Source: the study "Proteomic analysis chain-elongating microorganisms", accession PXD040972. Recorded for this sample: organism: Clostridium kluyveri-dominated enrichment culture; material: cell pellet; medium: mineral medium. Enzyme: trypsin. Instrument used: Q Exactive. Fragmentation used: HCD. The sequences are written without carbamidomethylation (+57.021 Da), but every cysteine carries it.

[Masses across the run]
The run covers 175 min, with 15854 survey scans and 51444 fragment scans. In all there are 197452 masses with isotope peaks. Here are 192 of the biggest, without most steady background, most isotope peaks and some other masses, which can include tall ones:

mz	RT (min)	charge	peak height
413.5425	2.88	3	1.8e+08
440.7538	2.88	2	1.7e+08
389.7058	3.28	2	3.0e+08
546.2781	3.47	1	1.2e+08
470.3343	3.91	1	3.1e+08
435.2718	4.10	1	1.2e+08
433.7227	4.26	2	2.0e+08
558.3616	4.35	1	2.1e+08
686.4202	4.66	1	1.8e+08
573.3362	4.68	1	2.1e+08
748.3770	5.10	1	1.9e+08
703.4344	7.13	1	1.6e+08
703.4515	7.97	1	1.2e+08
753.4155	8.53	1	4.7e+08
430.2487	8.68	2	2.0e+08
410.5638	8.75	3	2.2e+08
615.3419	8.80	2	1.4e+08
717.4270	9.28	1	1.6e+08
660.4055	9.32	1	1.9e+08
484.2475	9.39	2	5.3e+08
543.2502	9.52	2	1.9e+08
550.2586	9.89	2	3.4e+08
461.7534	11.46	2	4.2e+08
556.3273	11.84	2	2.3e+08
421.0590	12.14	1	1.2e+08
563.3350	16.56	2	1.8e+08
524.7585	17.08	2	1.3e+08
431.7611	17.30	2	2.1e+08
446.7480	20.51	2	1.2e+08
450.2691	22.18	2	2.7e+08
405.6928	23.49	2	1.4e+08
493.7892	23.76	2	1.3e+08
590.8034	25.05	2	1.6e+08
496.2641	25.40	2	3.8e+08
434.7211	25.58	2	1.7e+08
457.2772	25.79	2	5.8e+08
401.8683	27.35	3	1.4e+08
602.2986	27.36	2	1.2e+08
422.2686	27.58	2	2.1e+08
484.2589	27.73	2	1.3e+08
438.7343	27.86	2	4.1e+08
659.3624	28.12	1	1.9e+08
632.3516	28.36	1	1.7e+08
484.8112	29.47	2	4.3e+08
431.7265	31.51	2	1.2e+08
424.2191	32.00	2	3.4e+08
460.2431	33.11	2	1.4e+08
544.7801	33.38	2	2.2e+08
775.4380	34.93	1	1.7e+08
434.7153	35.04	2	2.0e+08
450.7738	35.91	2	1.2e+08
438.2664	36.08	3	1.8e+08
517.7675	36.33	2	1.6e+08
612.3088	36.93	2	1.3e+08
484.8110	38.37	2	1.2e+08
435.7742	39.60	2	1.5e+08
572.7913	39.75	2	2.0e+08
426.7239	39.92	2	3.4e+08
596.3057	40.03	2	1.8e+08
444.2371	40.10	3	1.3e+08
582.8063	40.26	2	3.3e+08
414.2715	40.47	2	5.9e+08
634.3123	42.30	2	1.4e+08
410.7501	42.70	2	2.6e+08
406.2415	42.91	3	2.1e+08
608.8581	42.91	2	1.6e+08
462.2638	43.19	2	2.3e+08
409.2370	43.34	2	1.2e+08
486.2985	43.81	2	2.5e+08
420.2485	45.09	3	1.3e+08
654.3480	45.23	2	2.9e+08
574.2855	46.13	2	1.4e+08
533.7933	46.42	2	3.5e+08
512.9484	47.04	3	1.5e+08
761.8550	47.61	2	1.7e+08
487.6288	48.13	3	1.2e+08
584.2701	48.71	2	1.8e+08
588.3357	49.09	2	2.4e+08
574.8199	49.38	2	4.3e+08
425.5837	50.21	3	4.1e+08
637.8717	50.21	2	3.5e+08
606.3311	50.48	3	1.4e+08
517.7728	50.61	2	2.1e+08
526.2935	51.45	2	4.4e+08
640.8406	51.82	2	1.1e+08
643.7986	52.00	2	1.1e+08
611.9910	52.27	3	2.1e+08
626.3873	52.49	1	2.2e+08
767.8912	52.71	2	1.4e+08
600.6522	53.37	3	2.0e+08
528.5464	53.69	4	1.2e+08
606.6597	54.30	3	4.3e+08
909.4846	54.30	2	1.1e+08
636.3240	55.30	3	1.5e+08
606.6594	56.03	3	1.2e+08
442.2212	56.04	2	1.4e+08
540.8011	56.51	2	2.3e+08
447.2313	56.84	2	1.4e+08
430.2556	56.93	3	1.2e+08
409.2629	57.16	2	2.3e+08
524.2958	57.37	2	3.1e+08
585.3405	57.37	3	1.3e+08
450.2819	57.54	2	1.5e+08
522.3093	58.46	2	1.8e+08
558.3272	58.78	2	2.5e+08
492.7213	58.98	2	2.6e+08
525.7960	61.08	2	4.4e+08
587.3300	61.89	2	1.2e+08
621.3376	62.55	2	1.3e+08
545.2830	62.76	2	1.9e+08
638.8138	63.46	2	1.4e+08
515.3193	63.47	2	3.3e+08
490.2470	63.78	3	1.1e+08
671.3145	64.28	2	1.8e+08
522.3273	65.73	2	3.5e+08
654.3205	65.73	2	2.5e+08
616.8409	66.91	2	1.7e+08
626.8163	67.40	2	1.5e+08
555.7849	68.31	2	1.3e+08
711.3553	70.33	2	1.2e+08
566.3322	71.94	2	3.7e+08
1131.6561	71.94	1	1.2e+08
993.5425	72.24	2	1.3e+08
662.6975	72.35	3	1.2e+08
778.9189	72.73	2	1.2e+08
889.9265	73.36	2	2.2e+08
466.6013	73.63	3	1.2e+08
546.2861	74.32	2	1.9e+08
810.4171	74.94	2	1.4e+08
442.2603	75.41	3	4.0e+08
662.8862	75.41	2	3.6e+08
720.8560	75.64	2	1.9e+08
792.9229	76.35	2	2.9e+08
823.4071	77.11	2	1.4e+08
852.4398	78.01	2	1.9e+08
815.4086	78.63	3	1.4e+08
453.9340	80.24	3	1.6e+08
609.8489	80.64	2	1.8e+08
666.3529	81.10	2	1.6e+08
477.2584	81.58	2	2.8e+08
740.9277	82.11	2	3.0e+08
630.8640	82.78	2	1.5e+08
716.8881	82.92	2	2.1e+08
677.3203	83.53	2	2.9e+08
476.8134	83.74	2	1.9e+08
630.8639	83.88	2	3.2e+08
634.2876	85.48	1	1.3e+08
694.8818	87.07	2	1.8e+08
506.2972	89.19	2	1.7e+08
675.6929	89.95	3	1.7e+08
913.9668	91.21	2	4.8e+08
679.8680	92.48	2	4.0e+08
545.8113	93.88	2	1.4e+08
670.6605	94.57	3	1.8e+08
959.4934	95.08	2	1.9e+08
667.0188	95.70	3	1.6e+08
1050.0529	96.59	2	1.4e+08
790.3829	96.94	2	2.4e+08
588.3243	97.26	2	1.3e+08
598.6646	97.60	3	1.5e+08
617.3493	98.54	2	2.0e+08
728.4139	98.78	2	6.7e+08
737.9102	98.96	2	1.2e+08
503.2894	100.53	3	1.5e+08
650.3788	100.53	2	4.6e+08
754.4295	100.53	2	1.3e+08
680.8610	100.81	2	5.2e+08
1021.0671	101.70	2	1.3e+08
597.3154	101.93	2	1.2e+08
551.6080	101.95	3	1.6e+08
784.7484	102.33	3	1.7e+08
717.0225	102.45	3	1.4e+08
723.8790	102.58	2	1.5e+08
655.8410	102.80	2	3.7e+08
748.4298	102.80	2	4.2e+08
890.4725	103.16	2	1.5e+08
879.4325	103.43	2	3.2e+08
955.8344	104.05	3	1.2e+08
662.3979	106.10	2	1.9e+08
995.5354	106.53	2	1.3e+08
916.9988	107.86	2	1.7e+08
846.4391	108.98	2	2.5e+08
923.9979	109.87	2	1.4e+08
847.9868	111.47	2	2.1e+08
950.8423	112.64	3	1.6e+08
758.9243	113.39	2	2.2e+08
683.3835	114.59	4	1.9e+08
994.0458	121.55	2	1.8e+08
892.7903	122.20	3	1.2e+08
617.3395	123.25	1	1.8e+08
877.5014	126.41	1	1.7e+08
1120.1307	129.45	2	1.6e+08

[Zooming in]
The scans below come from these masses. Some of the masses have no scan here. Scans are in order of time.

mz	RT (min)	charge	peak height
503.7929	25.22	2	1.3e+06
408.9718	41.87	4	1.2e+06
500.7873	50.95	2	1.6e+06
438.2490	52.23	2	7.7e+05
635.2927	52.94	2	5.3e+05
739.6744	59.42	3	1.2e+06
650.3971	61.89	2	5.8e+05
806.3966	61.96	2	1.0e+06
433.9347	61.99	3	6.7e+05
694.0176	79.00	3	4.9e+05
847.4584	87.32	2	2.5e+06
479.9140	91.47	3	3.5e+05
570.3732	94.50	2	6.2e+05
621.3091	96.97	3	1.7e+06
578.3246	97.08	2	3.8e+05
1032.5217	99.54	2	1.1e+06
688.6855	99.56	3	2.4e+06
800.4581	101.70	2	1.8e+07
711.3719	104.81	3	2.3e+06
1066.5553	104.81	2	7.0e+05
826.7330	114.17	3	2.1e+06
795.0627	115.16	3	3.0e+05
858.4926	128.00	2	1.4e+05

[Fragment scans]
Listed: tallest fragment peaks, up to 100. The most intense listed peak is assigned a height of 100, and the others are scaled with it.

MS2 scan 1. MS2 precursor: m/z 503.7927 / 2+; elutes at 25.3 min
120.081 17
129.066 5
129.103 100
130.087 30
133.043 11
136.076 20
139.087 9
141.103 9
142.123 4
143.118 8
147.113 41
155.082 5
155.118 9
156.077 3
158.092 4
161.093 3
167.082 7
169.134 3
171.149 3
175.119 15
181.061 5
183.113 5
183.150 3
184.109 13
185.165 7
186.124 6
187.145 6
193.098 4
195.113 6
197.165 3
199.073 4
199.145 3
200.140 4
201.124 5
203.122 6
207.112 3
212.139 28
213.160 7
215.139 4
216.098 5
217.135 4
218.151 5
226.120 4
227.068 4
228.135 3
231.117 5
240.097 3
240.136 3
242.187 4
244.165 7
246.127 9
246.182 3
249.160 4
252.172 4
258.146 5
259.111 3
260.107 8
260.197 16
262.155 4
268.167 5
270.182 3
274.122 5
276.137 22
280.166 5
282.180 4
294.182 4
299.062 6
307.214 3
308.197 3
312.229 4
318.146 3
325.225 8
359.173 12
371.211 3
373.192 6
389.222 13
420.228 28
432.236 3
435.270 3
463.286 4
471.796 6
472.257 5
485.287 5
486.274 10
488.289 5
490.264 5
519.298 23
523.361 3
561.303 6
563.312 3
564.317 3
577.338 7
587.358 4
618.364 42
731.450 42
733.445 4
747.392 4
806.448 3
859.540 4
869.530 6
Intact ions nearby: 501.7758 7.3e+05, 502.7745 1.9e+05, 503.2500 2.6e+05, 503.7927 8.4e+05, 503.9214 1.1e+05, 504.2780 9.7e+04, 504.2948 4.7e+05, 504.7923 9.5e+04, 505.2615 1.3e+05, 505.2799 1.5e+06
Fragment matches: {"147.113": "y1", "260.197": "y2", "420.228": "y3", "519.298": "y4", "618.364": "y5", "731.450": "y6", "859.540": "y7", "276.137": "b2", "389.222": "b3", "488.289": "b4", "587.358": "b5", "294.182": "b5^2+", "747.392": "b6", "129.103": "y1-H2O", "130.087": "y1-NH3", "242.187": "y2-H2O", "212.139": "b2-CH4SO", "259.111": "b2-NH3", "325.225": "b3-CH4SO", "371.211": "b3-H2O", "523.361": "b5-CH4SO", "471.796": "p-CH4SO^2+", "312.229": "IVV internal", "359.173": "VVC internal", "373.192": "VCL internal", "472.257": "IVVC internal", "133.043": "Imm-C(cam)"}
Candidate: M[+15.9949]KIVVCLK (prob. 0.99)

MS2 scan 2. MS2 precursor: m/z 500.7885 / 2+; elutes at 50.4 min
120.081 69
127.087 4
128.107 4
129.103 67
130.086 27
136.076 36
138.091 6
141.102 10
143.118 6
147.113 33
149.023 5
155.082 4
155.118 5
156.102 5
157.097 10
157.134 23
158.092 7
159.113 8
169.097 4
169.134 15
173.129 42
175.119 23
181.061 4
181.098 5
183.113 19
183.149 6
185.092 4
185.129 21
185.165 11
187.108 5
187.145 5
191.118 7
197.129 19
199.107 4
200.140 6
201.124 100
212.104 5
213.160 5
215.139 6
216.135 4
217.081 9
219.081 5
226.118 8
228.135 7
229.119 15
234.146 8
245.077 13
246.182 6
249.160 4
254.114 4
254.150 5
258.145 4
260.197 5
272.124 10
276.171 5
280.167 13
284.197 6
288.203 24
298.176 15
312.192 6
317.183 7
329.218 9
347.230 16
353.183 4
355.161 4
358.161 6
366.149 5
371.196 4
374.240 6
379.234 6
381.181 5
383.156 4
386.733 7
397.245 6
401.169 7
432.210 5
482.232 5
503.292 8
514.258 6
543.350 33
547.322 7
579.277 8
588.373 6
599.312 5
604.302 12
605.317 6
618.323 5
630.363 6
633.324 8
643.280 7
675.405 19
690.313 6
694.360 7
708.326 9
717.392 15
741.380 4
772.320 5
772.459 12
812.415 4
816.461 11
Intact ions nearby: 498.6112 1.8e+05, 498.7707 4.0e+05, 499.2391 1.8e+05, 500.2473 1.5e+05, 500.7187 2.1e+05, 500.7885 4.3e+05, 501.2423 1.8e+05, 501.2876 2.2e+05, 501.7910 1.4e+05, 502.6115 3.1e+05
Fragment matches: {"147.113": "y1", "260.197": "y2", "374.240": "y3", "588.373": "y5", "675.405": "y6", "772.459": "y7", "386.733": "y7^2+", "229.119": "b2", "741.380": "b7", "129.103": "y1-H2O", "130.086": "y1-NH3", "201.124": "a2", "298.176": "a3", "401.169": "DPST internal"}
Candidate: IDPSTLNLK (prob. 0.99)

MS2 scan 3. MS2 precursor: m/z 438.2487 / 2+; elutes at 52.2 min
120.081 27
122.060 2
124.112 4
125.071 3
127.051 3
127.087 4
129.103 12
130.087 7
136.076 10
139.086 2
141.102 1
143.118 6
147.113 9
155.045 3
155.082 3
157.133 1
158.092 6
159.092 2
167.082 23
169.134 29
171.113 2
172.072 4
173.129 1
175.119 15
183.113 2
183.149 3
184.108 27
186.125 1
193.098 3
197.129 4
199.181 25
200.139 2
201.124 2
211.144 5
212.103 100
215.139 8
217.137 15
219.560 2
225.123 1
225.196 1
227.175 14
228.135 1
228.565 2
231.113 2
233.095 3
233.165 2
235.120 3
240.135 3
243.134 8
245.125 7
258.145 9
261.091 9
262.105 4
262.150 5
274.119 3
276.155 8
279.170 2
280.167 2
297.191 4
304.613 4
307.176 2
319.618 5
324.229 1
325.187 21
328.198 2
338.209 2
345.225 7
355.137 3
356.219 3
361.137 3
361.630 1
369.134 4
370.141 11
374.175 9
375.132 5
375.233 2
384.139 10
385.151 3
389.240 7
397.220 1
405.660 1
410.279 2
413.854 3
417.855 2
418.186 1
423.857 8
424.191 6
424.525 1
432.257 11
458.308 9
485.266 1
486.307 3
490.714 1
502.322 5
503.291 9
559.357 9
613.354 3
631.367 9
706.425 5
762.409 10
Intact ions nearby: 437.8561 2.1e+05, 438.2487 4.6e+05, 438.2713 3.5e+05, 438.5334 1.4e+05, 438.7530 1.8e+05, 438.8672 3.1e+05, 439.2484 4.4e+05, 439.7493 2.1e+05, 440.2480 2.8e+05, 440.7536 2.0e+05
Fragment matches: {"147.113": "y1", "276.155": "y2", "389.240": "y3", "502.322": "y4", "631.367": "y5", "762.409": "y6", "374.175": "b3", "129.103": "y1-H2O", "130.087": "y1-NH3", "258.145": "y2-H2O", "613.354": "y5-H2O", "217.137": "a2"}
Candidate: IMELIEK (prob. 0.90)

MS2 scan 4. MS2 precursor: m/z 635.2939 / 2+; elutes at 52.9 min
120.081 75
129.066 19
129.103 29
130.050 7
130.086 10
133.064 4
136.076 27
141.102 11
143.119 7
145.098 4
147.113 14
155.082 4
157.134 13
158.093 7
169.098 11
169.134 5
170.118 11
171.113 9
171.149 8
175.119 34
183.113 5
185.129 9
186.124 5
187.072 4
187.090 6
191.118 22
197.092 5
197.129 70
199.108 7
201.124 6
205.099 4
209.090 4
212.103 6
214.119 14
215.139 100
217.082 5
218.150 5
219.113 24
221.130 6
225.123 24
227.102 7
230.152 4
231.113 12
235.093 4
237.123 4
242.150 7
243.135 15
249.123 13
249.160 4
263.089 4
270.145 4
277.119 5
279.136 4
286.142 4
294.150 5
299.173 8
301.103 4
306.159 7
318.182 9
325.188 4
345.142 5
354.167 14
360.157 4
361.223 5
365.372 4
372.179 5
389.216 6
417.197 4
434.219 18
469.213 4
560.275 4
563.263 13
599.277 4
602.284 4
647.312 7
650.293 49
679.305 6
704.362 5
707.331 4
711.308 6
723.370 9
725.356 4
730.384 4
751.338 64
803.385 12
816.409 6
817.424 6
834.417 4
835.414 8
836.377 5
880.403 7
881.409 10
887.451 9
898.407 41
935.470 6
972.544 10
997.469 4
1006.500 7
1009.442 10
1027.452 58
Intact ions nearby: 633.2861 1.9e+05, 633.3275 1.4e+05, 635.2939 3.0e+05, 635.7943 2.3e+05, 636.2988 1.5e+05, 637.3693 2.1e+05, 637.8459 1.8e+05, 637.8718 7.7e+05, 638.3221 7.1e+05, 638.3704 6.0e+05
Fragment matches: {"175.119": "y1", "306.159": "y2", "434.219": "y3", "563.263": "y4", "650.293": "y5", "751.338": "y6", "898.407": "y7", "1027.452": "y8", "243.135": "b2", "372.179": "b3", "707.331": "b6", "836.377": "b7", "158.093": "y1-NH3", "417.197": "y3-NH3", "880.403": "y7-H2O", "1009.442": "y8-H2O", "225.123": "b2-H2O", "354.167": "b3-H2O", "602.284": "b5-H2O", "215.139": "a2", "217.082": "SE internal", "221.130": "FT-CO internal", "231.113": "FT-H2O internal", "249.123": "FT internal", "277.119": "EF internal", "345.142": "SEQ internal", "120.081": "Imm-F"}
Candidate: EIEFTSEQMR (prob. 0.99)

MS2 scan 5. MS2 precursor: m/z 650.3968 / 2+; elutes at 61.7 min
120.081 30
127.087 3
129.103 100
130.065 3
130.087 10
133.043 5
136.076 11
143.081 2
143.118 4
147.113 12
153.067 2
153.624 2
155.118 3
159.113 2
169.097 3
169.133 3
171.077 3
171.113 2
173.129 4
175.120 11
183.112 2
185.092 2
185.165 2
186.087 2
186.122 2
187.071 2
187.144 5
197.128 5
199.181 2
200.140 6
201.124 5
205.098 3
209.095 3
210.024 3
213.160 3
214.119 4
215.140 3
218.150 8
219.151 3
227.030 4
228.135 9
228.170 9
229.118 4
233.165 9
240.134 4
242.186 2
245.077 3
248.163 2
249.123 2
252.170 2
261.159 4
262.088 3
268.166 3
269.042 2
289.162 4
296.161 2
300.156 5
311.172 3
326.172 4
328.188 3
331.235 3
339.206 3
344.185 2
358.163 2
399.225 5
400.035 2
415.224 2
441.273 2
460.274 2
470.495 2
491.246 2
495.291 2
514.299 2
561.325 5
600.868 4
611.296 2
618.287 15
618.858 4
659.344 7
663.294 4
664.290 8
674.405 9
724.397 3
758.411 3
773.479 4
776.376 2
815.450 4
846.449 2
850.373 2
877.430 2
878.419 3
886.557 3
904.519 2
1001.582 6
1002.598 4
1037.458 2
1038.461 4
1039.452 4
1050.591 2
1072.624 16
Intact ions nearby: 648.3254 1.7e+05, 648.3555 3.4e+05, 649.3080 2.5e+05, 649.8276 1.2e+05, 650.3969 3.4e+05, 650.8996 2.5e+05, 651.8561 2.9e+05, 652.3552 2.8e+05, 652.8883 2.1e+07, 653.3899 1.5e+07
Fragment matches: {"147.113": "y1", "218.150": "y2", "331.235": "y3", "460.274": "y4", "561.325": "y5", "674.405": "y6", "773.479": "y7", "886.557": "y8", "1001.582": "y9", "1072.624": "y10", "600.868": "y11^2+", "228.170": "b2", "129.103": "y1-H2O", "130.087": "y1-NH3", "200.140": "y2-H2O", "201.124": "y2-NH3"}
Candidate: VKADLVITEIAK (prob. 0.99)

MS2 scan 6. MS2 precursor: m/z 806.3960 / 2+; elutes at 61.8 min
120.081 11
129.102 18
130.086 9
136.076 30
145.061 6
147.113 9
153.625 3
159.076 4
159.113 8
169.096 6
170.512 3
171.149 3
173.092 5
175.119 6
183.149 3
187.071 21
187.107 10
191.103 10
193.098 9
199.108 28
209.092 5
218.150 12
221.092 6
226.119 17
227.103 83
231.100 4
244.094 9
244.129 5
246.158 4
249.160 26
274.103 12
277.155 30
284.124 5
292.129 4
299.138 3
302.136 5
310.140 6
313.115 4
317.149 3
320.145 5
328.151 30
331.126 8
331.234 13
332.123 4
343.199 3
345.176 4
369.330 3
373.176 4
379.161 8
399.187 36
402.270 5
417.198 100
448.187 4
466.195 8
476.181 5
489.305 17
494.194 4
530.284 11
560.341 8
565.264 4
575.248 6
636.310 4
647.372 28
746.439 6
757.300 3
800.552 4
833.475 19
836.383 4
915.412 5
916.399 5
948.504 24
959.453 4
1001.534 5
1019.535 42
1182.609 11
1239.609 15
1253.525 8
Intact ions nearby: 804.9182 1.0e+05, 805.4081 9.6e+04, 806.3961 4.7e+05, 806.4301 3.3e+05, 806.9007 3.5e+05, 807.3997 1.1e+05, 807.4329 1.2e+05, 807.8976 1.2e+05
Fragment matches: {"147.113": "y1", "218.150": "y2", "331.234": "y3", "402.270": "y4", "489.305": "y5", "560.341": "y6", "647.372": "y7", "746.439": "y8", "833.475": "y9", "948.504": "y10", "1019.535": "y11", "1182.609": "y12", "1239.609": "y13", "187.107": "b2", "244.129": "b3", "373.176": "b4", "129.102": "y1-H2O", "130.086": "y1-NH3", "1001.534": "y11-H2O", "169.096": "b2-H2O", "226.119": "b3-H2O", "575.248": "b6-H2O", "159.113": "a2", "345.176": "a4", "244.094": "GEG internal", "274.103": "SGE internal", "284.124": "DSV-H2O internal", "292.129": "GYA internal", "302.136": "DSV internal", "331.126": "SGEG internal", "343.199": "ASAL internal", "136.076": "Imm-Y"}
Candidate: VSGEGYADSVSASALAK (prob. 0.99)

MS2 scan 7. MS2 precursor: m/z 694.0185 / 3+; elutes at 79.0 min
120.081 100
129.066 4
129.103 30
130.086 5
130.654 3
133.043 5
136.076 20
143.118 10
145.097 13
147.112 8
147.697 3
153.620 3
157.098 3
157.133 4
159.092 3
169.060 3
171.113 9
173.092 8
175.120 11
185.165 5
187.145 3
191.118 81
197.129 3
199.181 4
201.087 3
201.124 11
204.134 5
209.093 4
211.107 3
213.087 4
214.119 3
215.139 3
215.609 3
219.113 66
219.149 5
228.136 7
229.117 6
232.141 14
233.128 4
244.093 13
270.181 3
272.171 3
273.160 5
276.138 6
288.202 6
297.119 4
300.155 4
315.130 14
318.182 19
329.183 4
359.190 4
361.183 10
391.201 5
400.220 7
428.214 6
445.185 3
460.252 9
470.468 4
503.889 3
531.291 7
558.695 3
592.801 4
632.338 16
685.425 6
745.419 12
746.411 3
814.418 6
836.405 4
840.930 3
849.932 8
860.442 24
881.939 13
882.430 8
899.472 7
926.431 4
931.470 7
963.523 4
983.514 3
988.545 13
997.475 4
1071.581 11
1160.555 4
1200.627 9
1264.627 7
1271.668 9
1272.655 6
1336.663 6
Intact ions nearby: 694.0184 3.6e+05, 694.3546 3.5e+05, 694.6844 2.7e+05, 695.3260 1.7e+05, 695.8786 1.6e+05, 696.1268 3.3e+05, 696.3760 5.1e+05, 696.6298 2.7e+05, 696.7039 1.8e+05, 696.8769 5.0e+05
Fragment matches: {"175.120": "y1", "232.141": "y2", "361.183": "y3", "460.252": "y4", "531.291": "y5", "632.338": "y6", "745.419": "y7", "860.442": "y8", "988.545": "y9", "1264.627": "y11", "881.939": "y17^2+", "931.470": "y18^2+", "219.113": "b2", "318.182": "b3", "1071.581": "y10-CH4SO", "1200.627": "y11-CH4SO", "1271.668": "y12-CH4SO", "899.472": "y18-CH4SO^2+", "191.118": "a2", "129.066": "AG internal", "143.118": "VA-CO internal", "145.097": "TA-CO internal", "171.113": "VA internal", "173.092": "TA internal", "187.145": "LT-CO internal", "197.129": "LT-H2O internal", "201.087": "AE internal", "201.124": "DI-CO internal", "215.139": "LT internal", "228.136": "VAG internal", "229.117": "DI internal", "244.093": "GAD internal", "276.138": "M[+15.9949]K internal", "300.155": "ADI internal", "315.130": "AGAD internal", "120.081": "Imm-F"}
Candidate: AFVAGADIAEM[+15.9949]KDLTAVEGR (prob. 0.99)

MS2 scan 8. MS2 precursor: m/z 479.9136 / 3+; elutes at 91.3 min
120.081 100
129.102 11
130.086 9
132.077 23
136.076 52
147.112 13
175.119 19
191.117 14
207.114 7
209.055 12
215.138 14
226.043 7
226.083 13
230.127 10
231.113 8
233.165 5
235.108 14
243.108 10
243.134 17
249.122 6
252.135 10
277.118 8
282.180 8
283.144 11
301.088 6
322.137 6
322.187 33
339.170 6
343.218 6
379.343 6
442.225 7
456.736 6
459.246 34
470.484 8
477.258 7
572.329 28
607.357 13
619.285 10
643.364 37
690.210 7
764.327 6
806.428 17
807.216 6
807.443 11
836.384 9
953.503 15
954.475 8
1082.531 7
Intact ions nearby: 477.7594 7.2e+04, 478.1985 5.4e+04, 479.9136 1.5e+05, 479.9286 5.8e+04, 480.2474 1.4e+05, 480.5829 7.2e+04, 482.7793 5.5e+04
Fragment matches: {"175.119": "y1", "322.187": "y2", "459.246": "y3", "230.127": "y3^2+", "572.329": "y4", "643.364": "y5", "806.428": "y6", "953.503": "y7", "477.258": "y7^2+", "1082.531": "y8", "243.108": "b2", "442.225": "y3-NH3", "226.083": "b2-NH3", "339.170": "b3-NH3", "207.114": "YA-CO internal", "215.138": "LE-CO internal", "235.108": "YA internal", "243.134": "LE internal", "249.122": "EF-CO internal", "277.118": "EF internal", "120.081": "Imm-F", "136.076": "Imm-Y"}
Candidate: NQLEFYALHFR (prob. 0.99)

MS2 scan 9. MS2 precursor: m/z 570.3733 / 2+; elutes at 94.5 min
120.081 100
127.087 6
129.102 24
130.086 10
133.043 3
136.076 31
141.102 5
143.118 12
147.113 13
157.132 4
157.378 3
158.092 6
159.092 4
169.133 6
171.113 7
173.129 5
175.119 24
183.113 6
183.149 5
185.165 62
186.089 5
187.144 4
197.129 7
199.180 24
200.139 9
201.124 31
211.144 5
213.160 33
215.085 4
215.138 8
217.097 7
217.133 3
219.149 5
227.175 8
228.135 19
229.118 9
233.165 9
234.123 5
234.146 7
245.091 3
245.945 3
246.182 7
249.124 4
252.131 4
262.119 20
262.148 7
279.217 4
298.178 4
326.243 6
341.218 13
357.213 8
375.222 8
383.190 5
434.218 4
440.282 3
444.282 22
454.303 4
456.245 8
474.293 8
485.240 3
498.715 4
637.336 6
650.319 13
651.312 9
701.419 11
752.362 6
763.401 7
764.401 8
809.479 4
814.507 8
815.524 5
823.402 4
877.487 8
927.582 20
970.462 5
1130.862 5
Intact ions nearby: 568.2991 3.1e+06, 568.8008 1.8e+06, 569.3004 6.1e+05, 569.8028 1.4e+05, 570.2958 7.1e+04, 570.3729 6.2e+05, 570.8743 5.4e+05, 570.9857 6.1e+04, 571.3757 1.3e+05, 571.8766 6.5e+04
Fragment matches: {"147.113": "y1", "246.182": "y2", "375.222": "y3", "474.293": "y4", "701.419": "y6", "814.507": "y7", "927.582": "y8", "213.160": "b2", "326.243": "b3", "129.102": "y1-H2O", "130.086": "y1-NH3", "357.213": "y3-H2O", "185.165": "a2", "341.218": "LIN internal", "454.303": "ILIN internal", "456.245": "NIVE internal"}
Candidate: VILINIVEVK (prob. 0.99)

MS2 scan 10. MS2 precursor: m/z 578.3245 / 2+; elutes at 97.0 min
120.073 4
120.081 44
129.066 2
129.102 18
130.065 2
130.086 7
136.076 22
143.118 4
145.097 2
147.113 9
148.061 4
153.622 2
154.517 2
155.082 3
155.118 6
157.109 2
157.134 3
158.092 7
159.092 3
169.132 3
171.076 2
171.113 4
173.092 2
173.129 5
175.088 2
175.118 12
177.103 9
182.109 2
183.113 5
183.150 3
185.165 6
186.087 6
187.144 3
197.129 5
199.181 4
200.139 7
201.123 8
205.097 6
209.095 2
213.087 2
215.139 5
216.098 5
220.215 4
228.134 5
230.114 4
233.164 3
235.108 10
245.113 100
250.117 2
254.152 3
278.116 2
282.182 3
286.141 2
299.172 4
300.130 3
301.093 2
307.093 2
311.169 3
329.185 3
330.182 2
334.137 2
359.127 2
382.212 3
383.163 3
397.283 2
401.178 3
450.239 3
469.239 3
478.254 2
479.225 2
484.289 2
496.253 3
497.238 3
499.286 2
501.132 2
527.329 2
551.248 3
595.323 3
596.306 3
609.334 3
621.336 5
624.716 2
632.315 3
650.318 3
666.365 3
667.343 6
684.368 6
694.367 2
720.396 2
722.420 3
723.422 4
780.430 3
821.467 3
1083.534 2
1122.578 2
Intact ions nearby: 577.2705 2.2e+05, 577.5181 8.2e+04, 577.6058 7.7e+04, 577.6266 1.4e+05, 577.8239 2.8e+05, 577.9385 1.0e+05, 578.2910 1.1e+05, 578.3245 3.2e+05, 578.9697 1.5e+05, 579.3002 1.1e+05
Fragment matches: {"148.061": "y1", "245.113": "y2", "186.087": "b2", "300.130": "b3", "401.178": "b4", "684.368": "b7", "496.253": "b5-H2O", "497.238": "b5-NH3", "595.323": "b6-H2O", "596.306": "b6-NH3", "667.343": "b7-NH3", "780.430": "b8-NH3", "158.092": "a2", "311.169": "NTL-H2O internal", "329.185": "NTL internal", "397.283": "LVAI internal"}
Candidate: NANTLVAIIPE with an M+1 precursor (prob. 0.99)

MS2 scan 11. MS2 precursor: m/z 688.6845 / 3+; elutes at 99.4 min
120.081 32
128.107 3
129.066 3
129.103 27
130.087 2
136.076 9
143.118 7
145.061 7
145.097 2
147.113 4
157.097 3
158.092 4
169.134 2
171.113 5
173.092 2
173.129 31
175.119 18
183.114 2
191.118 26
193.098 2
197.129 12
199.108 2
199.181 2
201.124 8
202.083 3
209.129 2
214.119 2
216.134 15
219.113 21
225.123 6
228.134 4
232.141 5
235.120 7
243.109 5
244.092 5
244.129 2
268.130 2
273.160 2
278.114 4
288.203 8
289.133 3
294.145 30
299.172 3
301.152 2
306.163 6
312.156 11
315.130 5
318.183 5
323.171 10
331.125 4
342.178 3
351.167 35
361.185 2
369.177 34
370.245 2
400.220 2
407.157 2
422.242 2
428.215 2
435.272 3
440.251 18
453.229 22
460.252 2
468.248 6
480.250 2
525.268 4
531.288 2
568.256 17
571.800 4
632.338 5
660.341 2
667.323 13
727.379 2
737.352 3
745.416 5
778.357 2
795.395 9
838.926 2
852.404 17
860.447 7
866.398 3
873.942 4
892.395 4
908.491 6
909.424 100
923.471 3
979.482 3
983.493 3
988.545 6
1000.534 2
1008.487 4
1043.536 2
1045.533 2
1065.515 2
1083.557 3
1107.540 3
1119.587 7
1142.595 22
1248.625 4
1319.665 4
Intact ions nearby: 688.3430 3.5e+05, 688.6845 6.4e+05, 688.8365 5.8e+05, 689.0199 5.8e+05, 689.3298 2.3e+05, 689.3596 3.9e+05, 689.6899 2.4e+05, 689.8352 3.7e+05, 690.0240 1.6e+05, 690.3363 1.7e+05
Against scan 7, the neutral mass is about 16.00 Da lighter. The peaks in common include that scan's y2, y3, y4, y5, y6, y7, y8 and y9. Shifted by that mass, divided by the ion's charge: that scan's y11 to 1248.625, y17^2+ to 873.942, y18^2+ to 923.471.
Fragment matches: {"175.119": "y1", "232.141": "y2", "361.185": "y3", "460.252": "y4", "531.288": "y5", "632.338": "y6", "745.416": "y7", "860.447": "y8", "988.545": "y9", "1119.587": "y10", "1248.625": "y11", "1319.665": "y12", "660.341": "y12^2+", "873.942": "y17^2+", "923.471": "y18^2+", "219.113": "b2", "318.183": "b3", "158.092": "y1-NH3", "727.379": "b8-H2O", "191.118": "a2", "228.134": "VAG internal", "244.092": "GAD internal", "299.172": "VAGA internal", "315.130": "AGAD internal", "120.081": "Imm-F"}
Candidate: AFVAGADIAEMKDLTAVEGR (prob. 0.99)

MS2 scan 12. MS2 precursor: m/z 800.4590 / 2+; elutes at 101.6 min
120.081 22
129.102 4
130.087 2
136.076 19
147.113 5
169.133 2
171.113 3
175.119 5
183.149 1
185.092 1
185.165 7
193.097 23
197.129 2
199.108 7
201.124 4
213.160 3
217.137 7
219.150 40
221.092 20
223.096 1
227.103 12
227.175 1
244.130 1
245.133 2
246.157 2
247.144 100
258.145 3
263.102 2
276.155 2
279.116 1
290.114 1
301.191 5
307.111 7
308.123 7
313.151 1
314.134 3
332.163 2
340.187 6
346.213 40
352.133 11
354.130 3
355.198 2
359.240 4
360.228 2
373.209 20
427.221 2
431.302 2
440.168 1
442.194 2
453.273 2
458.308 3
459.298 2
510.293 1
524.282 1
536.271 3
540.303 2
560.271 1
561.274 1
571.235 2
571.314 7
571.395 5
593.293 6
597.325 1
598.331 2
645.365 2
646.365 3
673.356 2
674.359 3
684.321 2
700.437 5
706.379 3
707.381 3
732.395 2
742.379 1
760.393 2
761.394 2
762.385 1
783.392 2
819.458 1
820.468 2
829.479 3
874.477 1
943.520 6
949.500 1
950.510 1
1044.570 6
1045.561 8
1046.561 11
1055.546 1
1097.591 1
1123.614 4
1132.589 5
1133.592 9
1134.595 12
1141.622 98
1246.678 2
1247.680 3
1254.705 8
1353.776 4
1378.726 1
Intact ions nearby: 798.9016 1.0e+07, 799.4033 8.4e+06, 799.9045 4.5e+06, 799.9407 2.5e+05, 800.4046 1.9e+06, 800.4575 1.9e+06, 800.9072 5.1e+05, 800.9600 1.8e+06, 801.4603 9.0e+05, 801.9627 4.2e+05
Fragment matches: {"175.119": "y1", "246.157": "y2", "359.240": "y3", "458.308": "y4", "571.395": "y5", "700.437": "y6", "829.479": "y7", "943.520": "y8", "1044.570": "y9", "1141.622": "y10", "571.314": "y10^2+", "1254.705": "y11", "1353.776": "y12", "247.144": "b2", "346.213": "b3", "459.298": "b4", "1123.614": "y10-H2O", "219.150": "a2", "431.302": "a4", "171.113": "PT-CO internal", "185.165": "VI-CO internal", "199.108": "PT internal", "213.160": "VI internal", "313.151": "PTN internal", "360.228": "FVI internal", "442.194": "PTNE internal", "571.235": "PTNEE internal", "684.321": "PTNEEL internal", "120.081": "Imm-F"}
Candidate: VFVIPTNEELVIAR (prob. 0.99)

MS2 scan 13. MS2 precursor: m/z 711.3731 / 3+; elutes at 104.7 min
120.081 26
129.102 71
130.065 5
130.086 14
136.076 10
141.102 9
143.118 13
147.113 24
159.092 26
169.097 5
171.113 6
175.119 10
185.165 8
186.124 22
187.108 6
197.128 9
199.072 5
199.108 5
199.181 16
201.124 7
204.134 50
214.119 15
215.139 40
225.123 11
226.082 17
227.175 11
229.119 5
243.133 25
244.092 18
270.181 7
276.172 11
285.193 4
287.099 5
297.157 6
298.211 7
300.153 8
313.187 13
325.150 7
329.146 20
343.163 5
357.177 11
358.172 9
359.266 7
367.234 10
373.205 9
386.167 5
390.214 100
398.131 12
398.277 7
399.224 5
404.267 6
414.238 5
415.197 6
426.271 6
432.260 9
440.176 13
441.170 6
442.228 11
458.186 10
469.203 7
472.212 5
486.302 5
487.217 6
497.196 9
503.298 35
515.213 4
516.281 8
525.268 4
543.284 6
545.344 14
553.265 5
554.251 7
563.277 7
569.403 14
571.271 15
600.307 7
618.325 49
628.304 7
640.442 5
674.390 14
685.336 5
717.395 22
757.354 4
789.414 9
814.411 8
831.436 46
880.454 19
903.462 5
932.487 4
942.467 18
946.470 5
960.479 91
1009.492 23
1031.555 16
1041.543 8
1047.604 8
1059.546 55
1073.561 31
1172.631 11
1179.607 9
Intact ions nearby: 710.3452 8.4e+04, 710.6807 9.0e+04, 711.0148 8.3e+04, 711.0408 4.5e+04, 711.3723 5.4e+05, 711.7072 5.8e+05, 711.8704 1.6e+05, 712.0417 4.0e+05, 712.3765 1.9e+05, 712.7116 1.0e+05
Fragment matches: {"147.113": "y1", "204.134": "y2", "390.214": "y3", "503.298": "y4", "618.325": "y5", "717.395": "y6", "831.436": "y7", "1073.561": "y9", "276.172": "b2", "432.260": "b4", "545.344": "b5", "674.390": "b6", "789.414": "b7", "903.462": "b9", "960.479": "b10", "1059.546": "b11", "1172.631": "b12", "129.102": "y1-H2O", "130.086": "y1-NH3", "186.124": "y2-H2O", "187.108": "y2-NH3", "814.411": "y7-NH3", "942.467": "b10-H2O", "1041.543": "b11-H2O", "404.267": "a4", "932.487": "a10", "1031.555": "a11", "201.124": "DI-CO internal", "214.119": "NV internal", "215.139": "IE-CO internal", "225.123": "IE-H2O internal", "226.082": "EN-H2O internal", "229.119": "DI internal", "243.133": "IE internal", "244.092": "EN internal", "270.181": "GVI internal", "285.193": "KGV internal", "287.099": "N[+0.9840]GGG internal", "325.150": "ENV-H2O internal", "329.146": "NVD internal", "343.163": "ENV internal", "357.177": "IEN internal", "398.277": "KGVI internal", "399.224": "GVIE internal", "415.197": "DIW internal", "442.228": "NVDI internal", "458.186": "ENVD internal", "120.081": "Imm-F", "159.092": "Imm-W"}
Candidate: FKGVIEN[+0.9840]GGGVIENVDIWGK (prob. 0.99)

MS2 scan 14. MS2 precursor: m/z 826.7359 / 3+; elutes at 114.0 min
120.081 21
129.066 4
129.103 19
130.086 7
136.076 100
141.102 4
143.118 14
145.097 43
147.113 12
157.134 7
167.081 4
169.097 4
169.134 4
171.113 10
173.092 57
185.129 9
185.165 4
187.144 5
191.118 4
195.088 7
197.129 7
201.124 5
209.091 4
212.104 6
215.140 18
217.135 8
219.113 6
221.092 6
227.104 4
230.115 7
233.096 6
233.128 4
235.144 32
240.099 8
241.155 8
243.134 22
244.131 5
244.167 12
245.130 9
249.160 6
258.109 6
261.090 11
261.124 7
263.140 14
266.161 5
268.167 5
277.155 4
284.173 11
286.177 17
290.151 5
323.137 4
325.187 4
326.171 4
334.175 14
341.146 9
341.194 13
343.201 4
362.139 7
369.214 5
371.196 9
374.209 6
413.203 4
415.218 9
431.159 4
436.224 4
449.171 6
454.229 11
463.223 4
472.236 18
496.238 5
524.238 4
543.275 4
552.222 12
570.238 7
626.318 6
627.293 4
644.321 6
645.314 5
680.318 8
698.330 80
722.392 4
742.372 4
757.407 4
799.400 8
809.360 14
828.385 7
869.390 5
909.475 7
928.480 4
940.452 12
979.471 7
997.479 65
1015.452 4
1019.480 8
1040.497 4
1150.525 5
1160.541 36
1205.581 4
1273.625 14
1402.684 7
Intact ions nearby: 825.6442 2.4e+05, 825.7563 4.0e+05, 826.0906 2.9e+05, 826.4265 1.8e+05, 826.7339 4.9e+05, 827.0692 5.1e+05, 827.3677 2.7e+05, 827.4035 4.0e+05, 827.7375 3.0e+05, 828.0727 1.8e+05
Fragment matches: {"147.113": "y1", "284.173": "y2", "341.194": "y3", "472.236": "y4", "698.330": "y6", "940.452": "y8", "997.479": "y9", "1160.541": "y10", "1273.625": "y11", "1402.684": "y12", "173.092": "b2", "286.177": "b3", "415.218": "b4", "543.275": "b5", "644.321": "b6", "757.407": "b7", "1205.581": "b11", "129.103": "y1-H2O", "130.086": "y1-NH3", "266.161": "y2-H2O", "680.318": "y6-H2O", "809.360": "y7-H2O", "979.471": "y9-H2O", "268.167": "b3-H2O", "626.318": "b6-H2O", "627.293": "b6-NH3", "145.097": "a2", "143.118": "GL-CO internal", "157.134": "AL-CO internal", "171.113": "GL internal", "185.129": "AL internal", "187.144": "TL-CO internal", "195.088": "GH internal", "197.129": "TL-H2O internal", "201.124": "LS internal", "209.091": "EP-H2O internal", "212.104": "QT-H2O internal", "215.140": "TL internal", "221.092": "YG internal", "227.104": "EP internal", "230.115": "QT internal", "233.096": "TM internal", "240.099": "EQ-H2O internal", "243.134": "LE internal", "249.160": "LY-CO internal", "258.109": "EQ internal", "261.090": "ME internal", "277.155": "LY internal", "325.187": "QTL-H2O internal", "334.175": "LYG internal", "343.201": "QTL internal", "362.139": "TME internal", "371.196": "LEQ internal", "449.171": "STME internal", "463.223": "ELYG internal", "552.222": "PEMGH internal", "136.076": "Imm-Y"}
Candidate: TALEQTLSTMELYGLEPEMGHK (prob. 0.99)

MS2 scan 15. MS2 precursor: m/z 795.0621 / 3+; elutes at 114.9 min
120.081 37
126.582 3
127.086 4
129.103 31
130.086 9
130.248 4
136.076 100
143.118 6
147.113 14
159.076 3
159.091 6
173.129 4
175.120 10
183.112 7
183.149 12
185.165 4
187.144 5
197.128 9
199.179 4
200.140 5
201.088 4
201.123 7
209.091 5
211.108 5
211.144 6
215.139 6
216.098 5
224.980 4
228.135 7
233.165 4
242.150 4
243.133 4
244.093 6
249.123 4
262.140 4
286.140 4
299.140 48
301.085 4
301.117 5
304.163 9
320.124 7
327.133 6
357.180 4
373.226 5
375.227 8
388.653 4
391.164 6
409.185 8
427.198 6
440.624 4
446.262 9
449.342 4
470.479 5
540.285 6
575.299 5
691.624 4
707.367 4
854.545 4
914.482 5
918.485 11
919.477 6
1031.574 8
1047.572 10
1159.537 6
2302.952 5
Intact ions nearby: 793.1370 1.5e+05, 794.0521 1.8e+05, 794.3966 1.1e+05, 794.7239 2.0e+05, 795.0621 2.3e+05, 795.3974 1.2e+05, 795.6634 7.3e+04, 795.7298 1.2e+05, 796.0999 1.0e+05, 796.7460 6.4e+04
Fragment matches: {"147.113": "y1", "262.140": "y2", "375.227": "y3", "446.262": "y4", "575.299": "y5", "1047.572": "y9", "327.133": "b2", "129.103": "y1-H2O", "130.086": "y1-NH3", "299.140": "a2", "201.088": "EA internal", "215.139": "LE-CO internal", "243.133": "LE internal", "286.140": "DGI internal", "320.124": "FDG internal", "373.226": "PFK internal", "120.081": "Imm-F", "136.076": "Imm-Y"}
Candidate: YYFDGIM[+15.9949]GPFKPYVLEAIDK with an M+1 precursor (prob. 0.90)

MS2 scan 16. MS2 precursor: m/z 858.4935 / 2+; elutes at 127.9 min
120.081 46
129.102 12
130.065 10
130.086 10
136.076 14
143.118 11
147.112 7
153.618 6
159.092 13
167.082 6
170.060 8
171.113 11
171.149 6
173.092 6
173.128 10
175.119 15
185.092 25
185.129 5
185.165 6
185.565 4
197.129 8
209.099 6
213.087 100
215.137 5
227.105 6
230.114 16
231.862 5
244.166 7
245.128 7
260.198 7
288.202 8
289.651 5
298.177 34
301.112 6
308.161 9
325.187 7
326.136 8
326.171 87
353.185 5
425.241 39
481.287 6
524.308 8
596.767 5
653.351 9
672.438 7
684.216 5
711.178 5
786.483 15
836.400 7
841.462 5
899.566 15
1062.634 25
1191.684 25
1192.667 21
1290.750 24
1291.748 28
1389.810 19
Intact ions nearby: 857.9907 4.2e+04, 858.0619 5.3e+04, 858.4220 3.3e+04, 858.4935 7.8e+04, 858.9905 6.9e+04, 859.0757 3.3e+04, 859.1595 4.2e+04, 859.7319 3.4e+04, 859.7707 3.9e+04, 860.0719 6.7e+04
Fragment matches: no ion series assigned
Candidate: none found

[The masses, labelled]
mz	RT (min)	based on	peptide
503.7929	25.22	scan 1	M[+15.9949]KIVVCLK
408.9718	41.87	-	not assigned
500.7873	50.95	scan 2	IDPSTLNLK
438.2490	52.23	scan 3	IMELIEK
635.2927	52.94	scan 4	EIEFTSEQMR
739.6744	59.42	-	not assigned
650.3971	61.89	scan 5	VKADLVITEIAK
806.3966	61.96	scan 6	VSGEGYADSVSASALAK
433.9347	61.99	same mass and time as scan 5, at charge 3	VKADLVITEIAK
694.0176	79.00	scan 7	AFVAGADIAEM[+15.9949]KDLTAVEGR
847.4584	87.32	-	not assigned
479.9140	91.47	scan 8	NQLEFYALHFR
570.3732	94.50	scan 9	VILINIVEVK
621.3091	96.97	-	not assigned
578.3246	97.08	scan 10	NANTLVAIIPE with an M+1 precursor
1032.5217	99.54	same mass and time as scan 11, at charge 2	AFVAGADIAEMKDLTAVEGR
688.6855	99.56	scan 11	AFVAGADIAEMKDLTAVEGR
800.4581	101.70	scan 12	VFVIPTNEELVIAR
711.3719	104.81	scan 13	FKGVIEN[+0.9840]GGGVIENVDIWGK
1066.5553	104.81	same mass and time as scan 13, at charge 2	FKGVIEN[+0.9840]GGGVIENVDIWGK
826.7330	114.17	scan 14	TALEQTLSTMELYGLEPEMGHK
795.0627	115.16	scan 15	YYFDGIM[+15.9949]GPFKPYVLEAIDK with an M+1 precursor
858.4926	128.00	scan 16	not assigned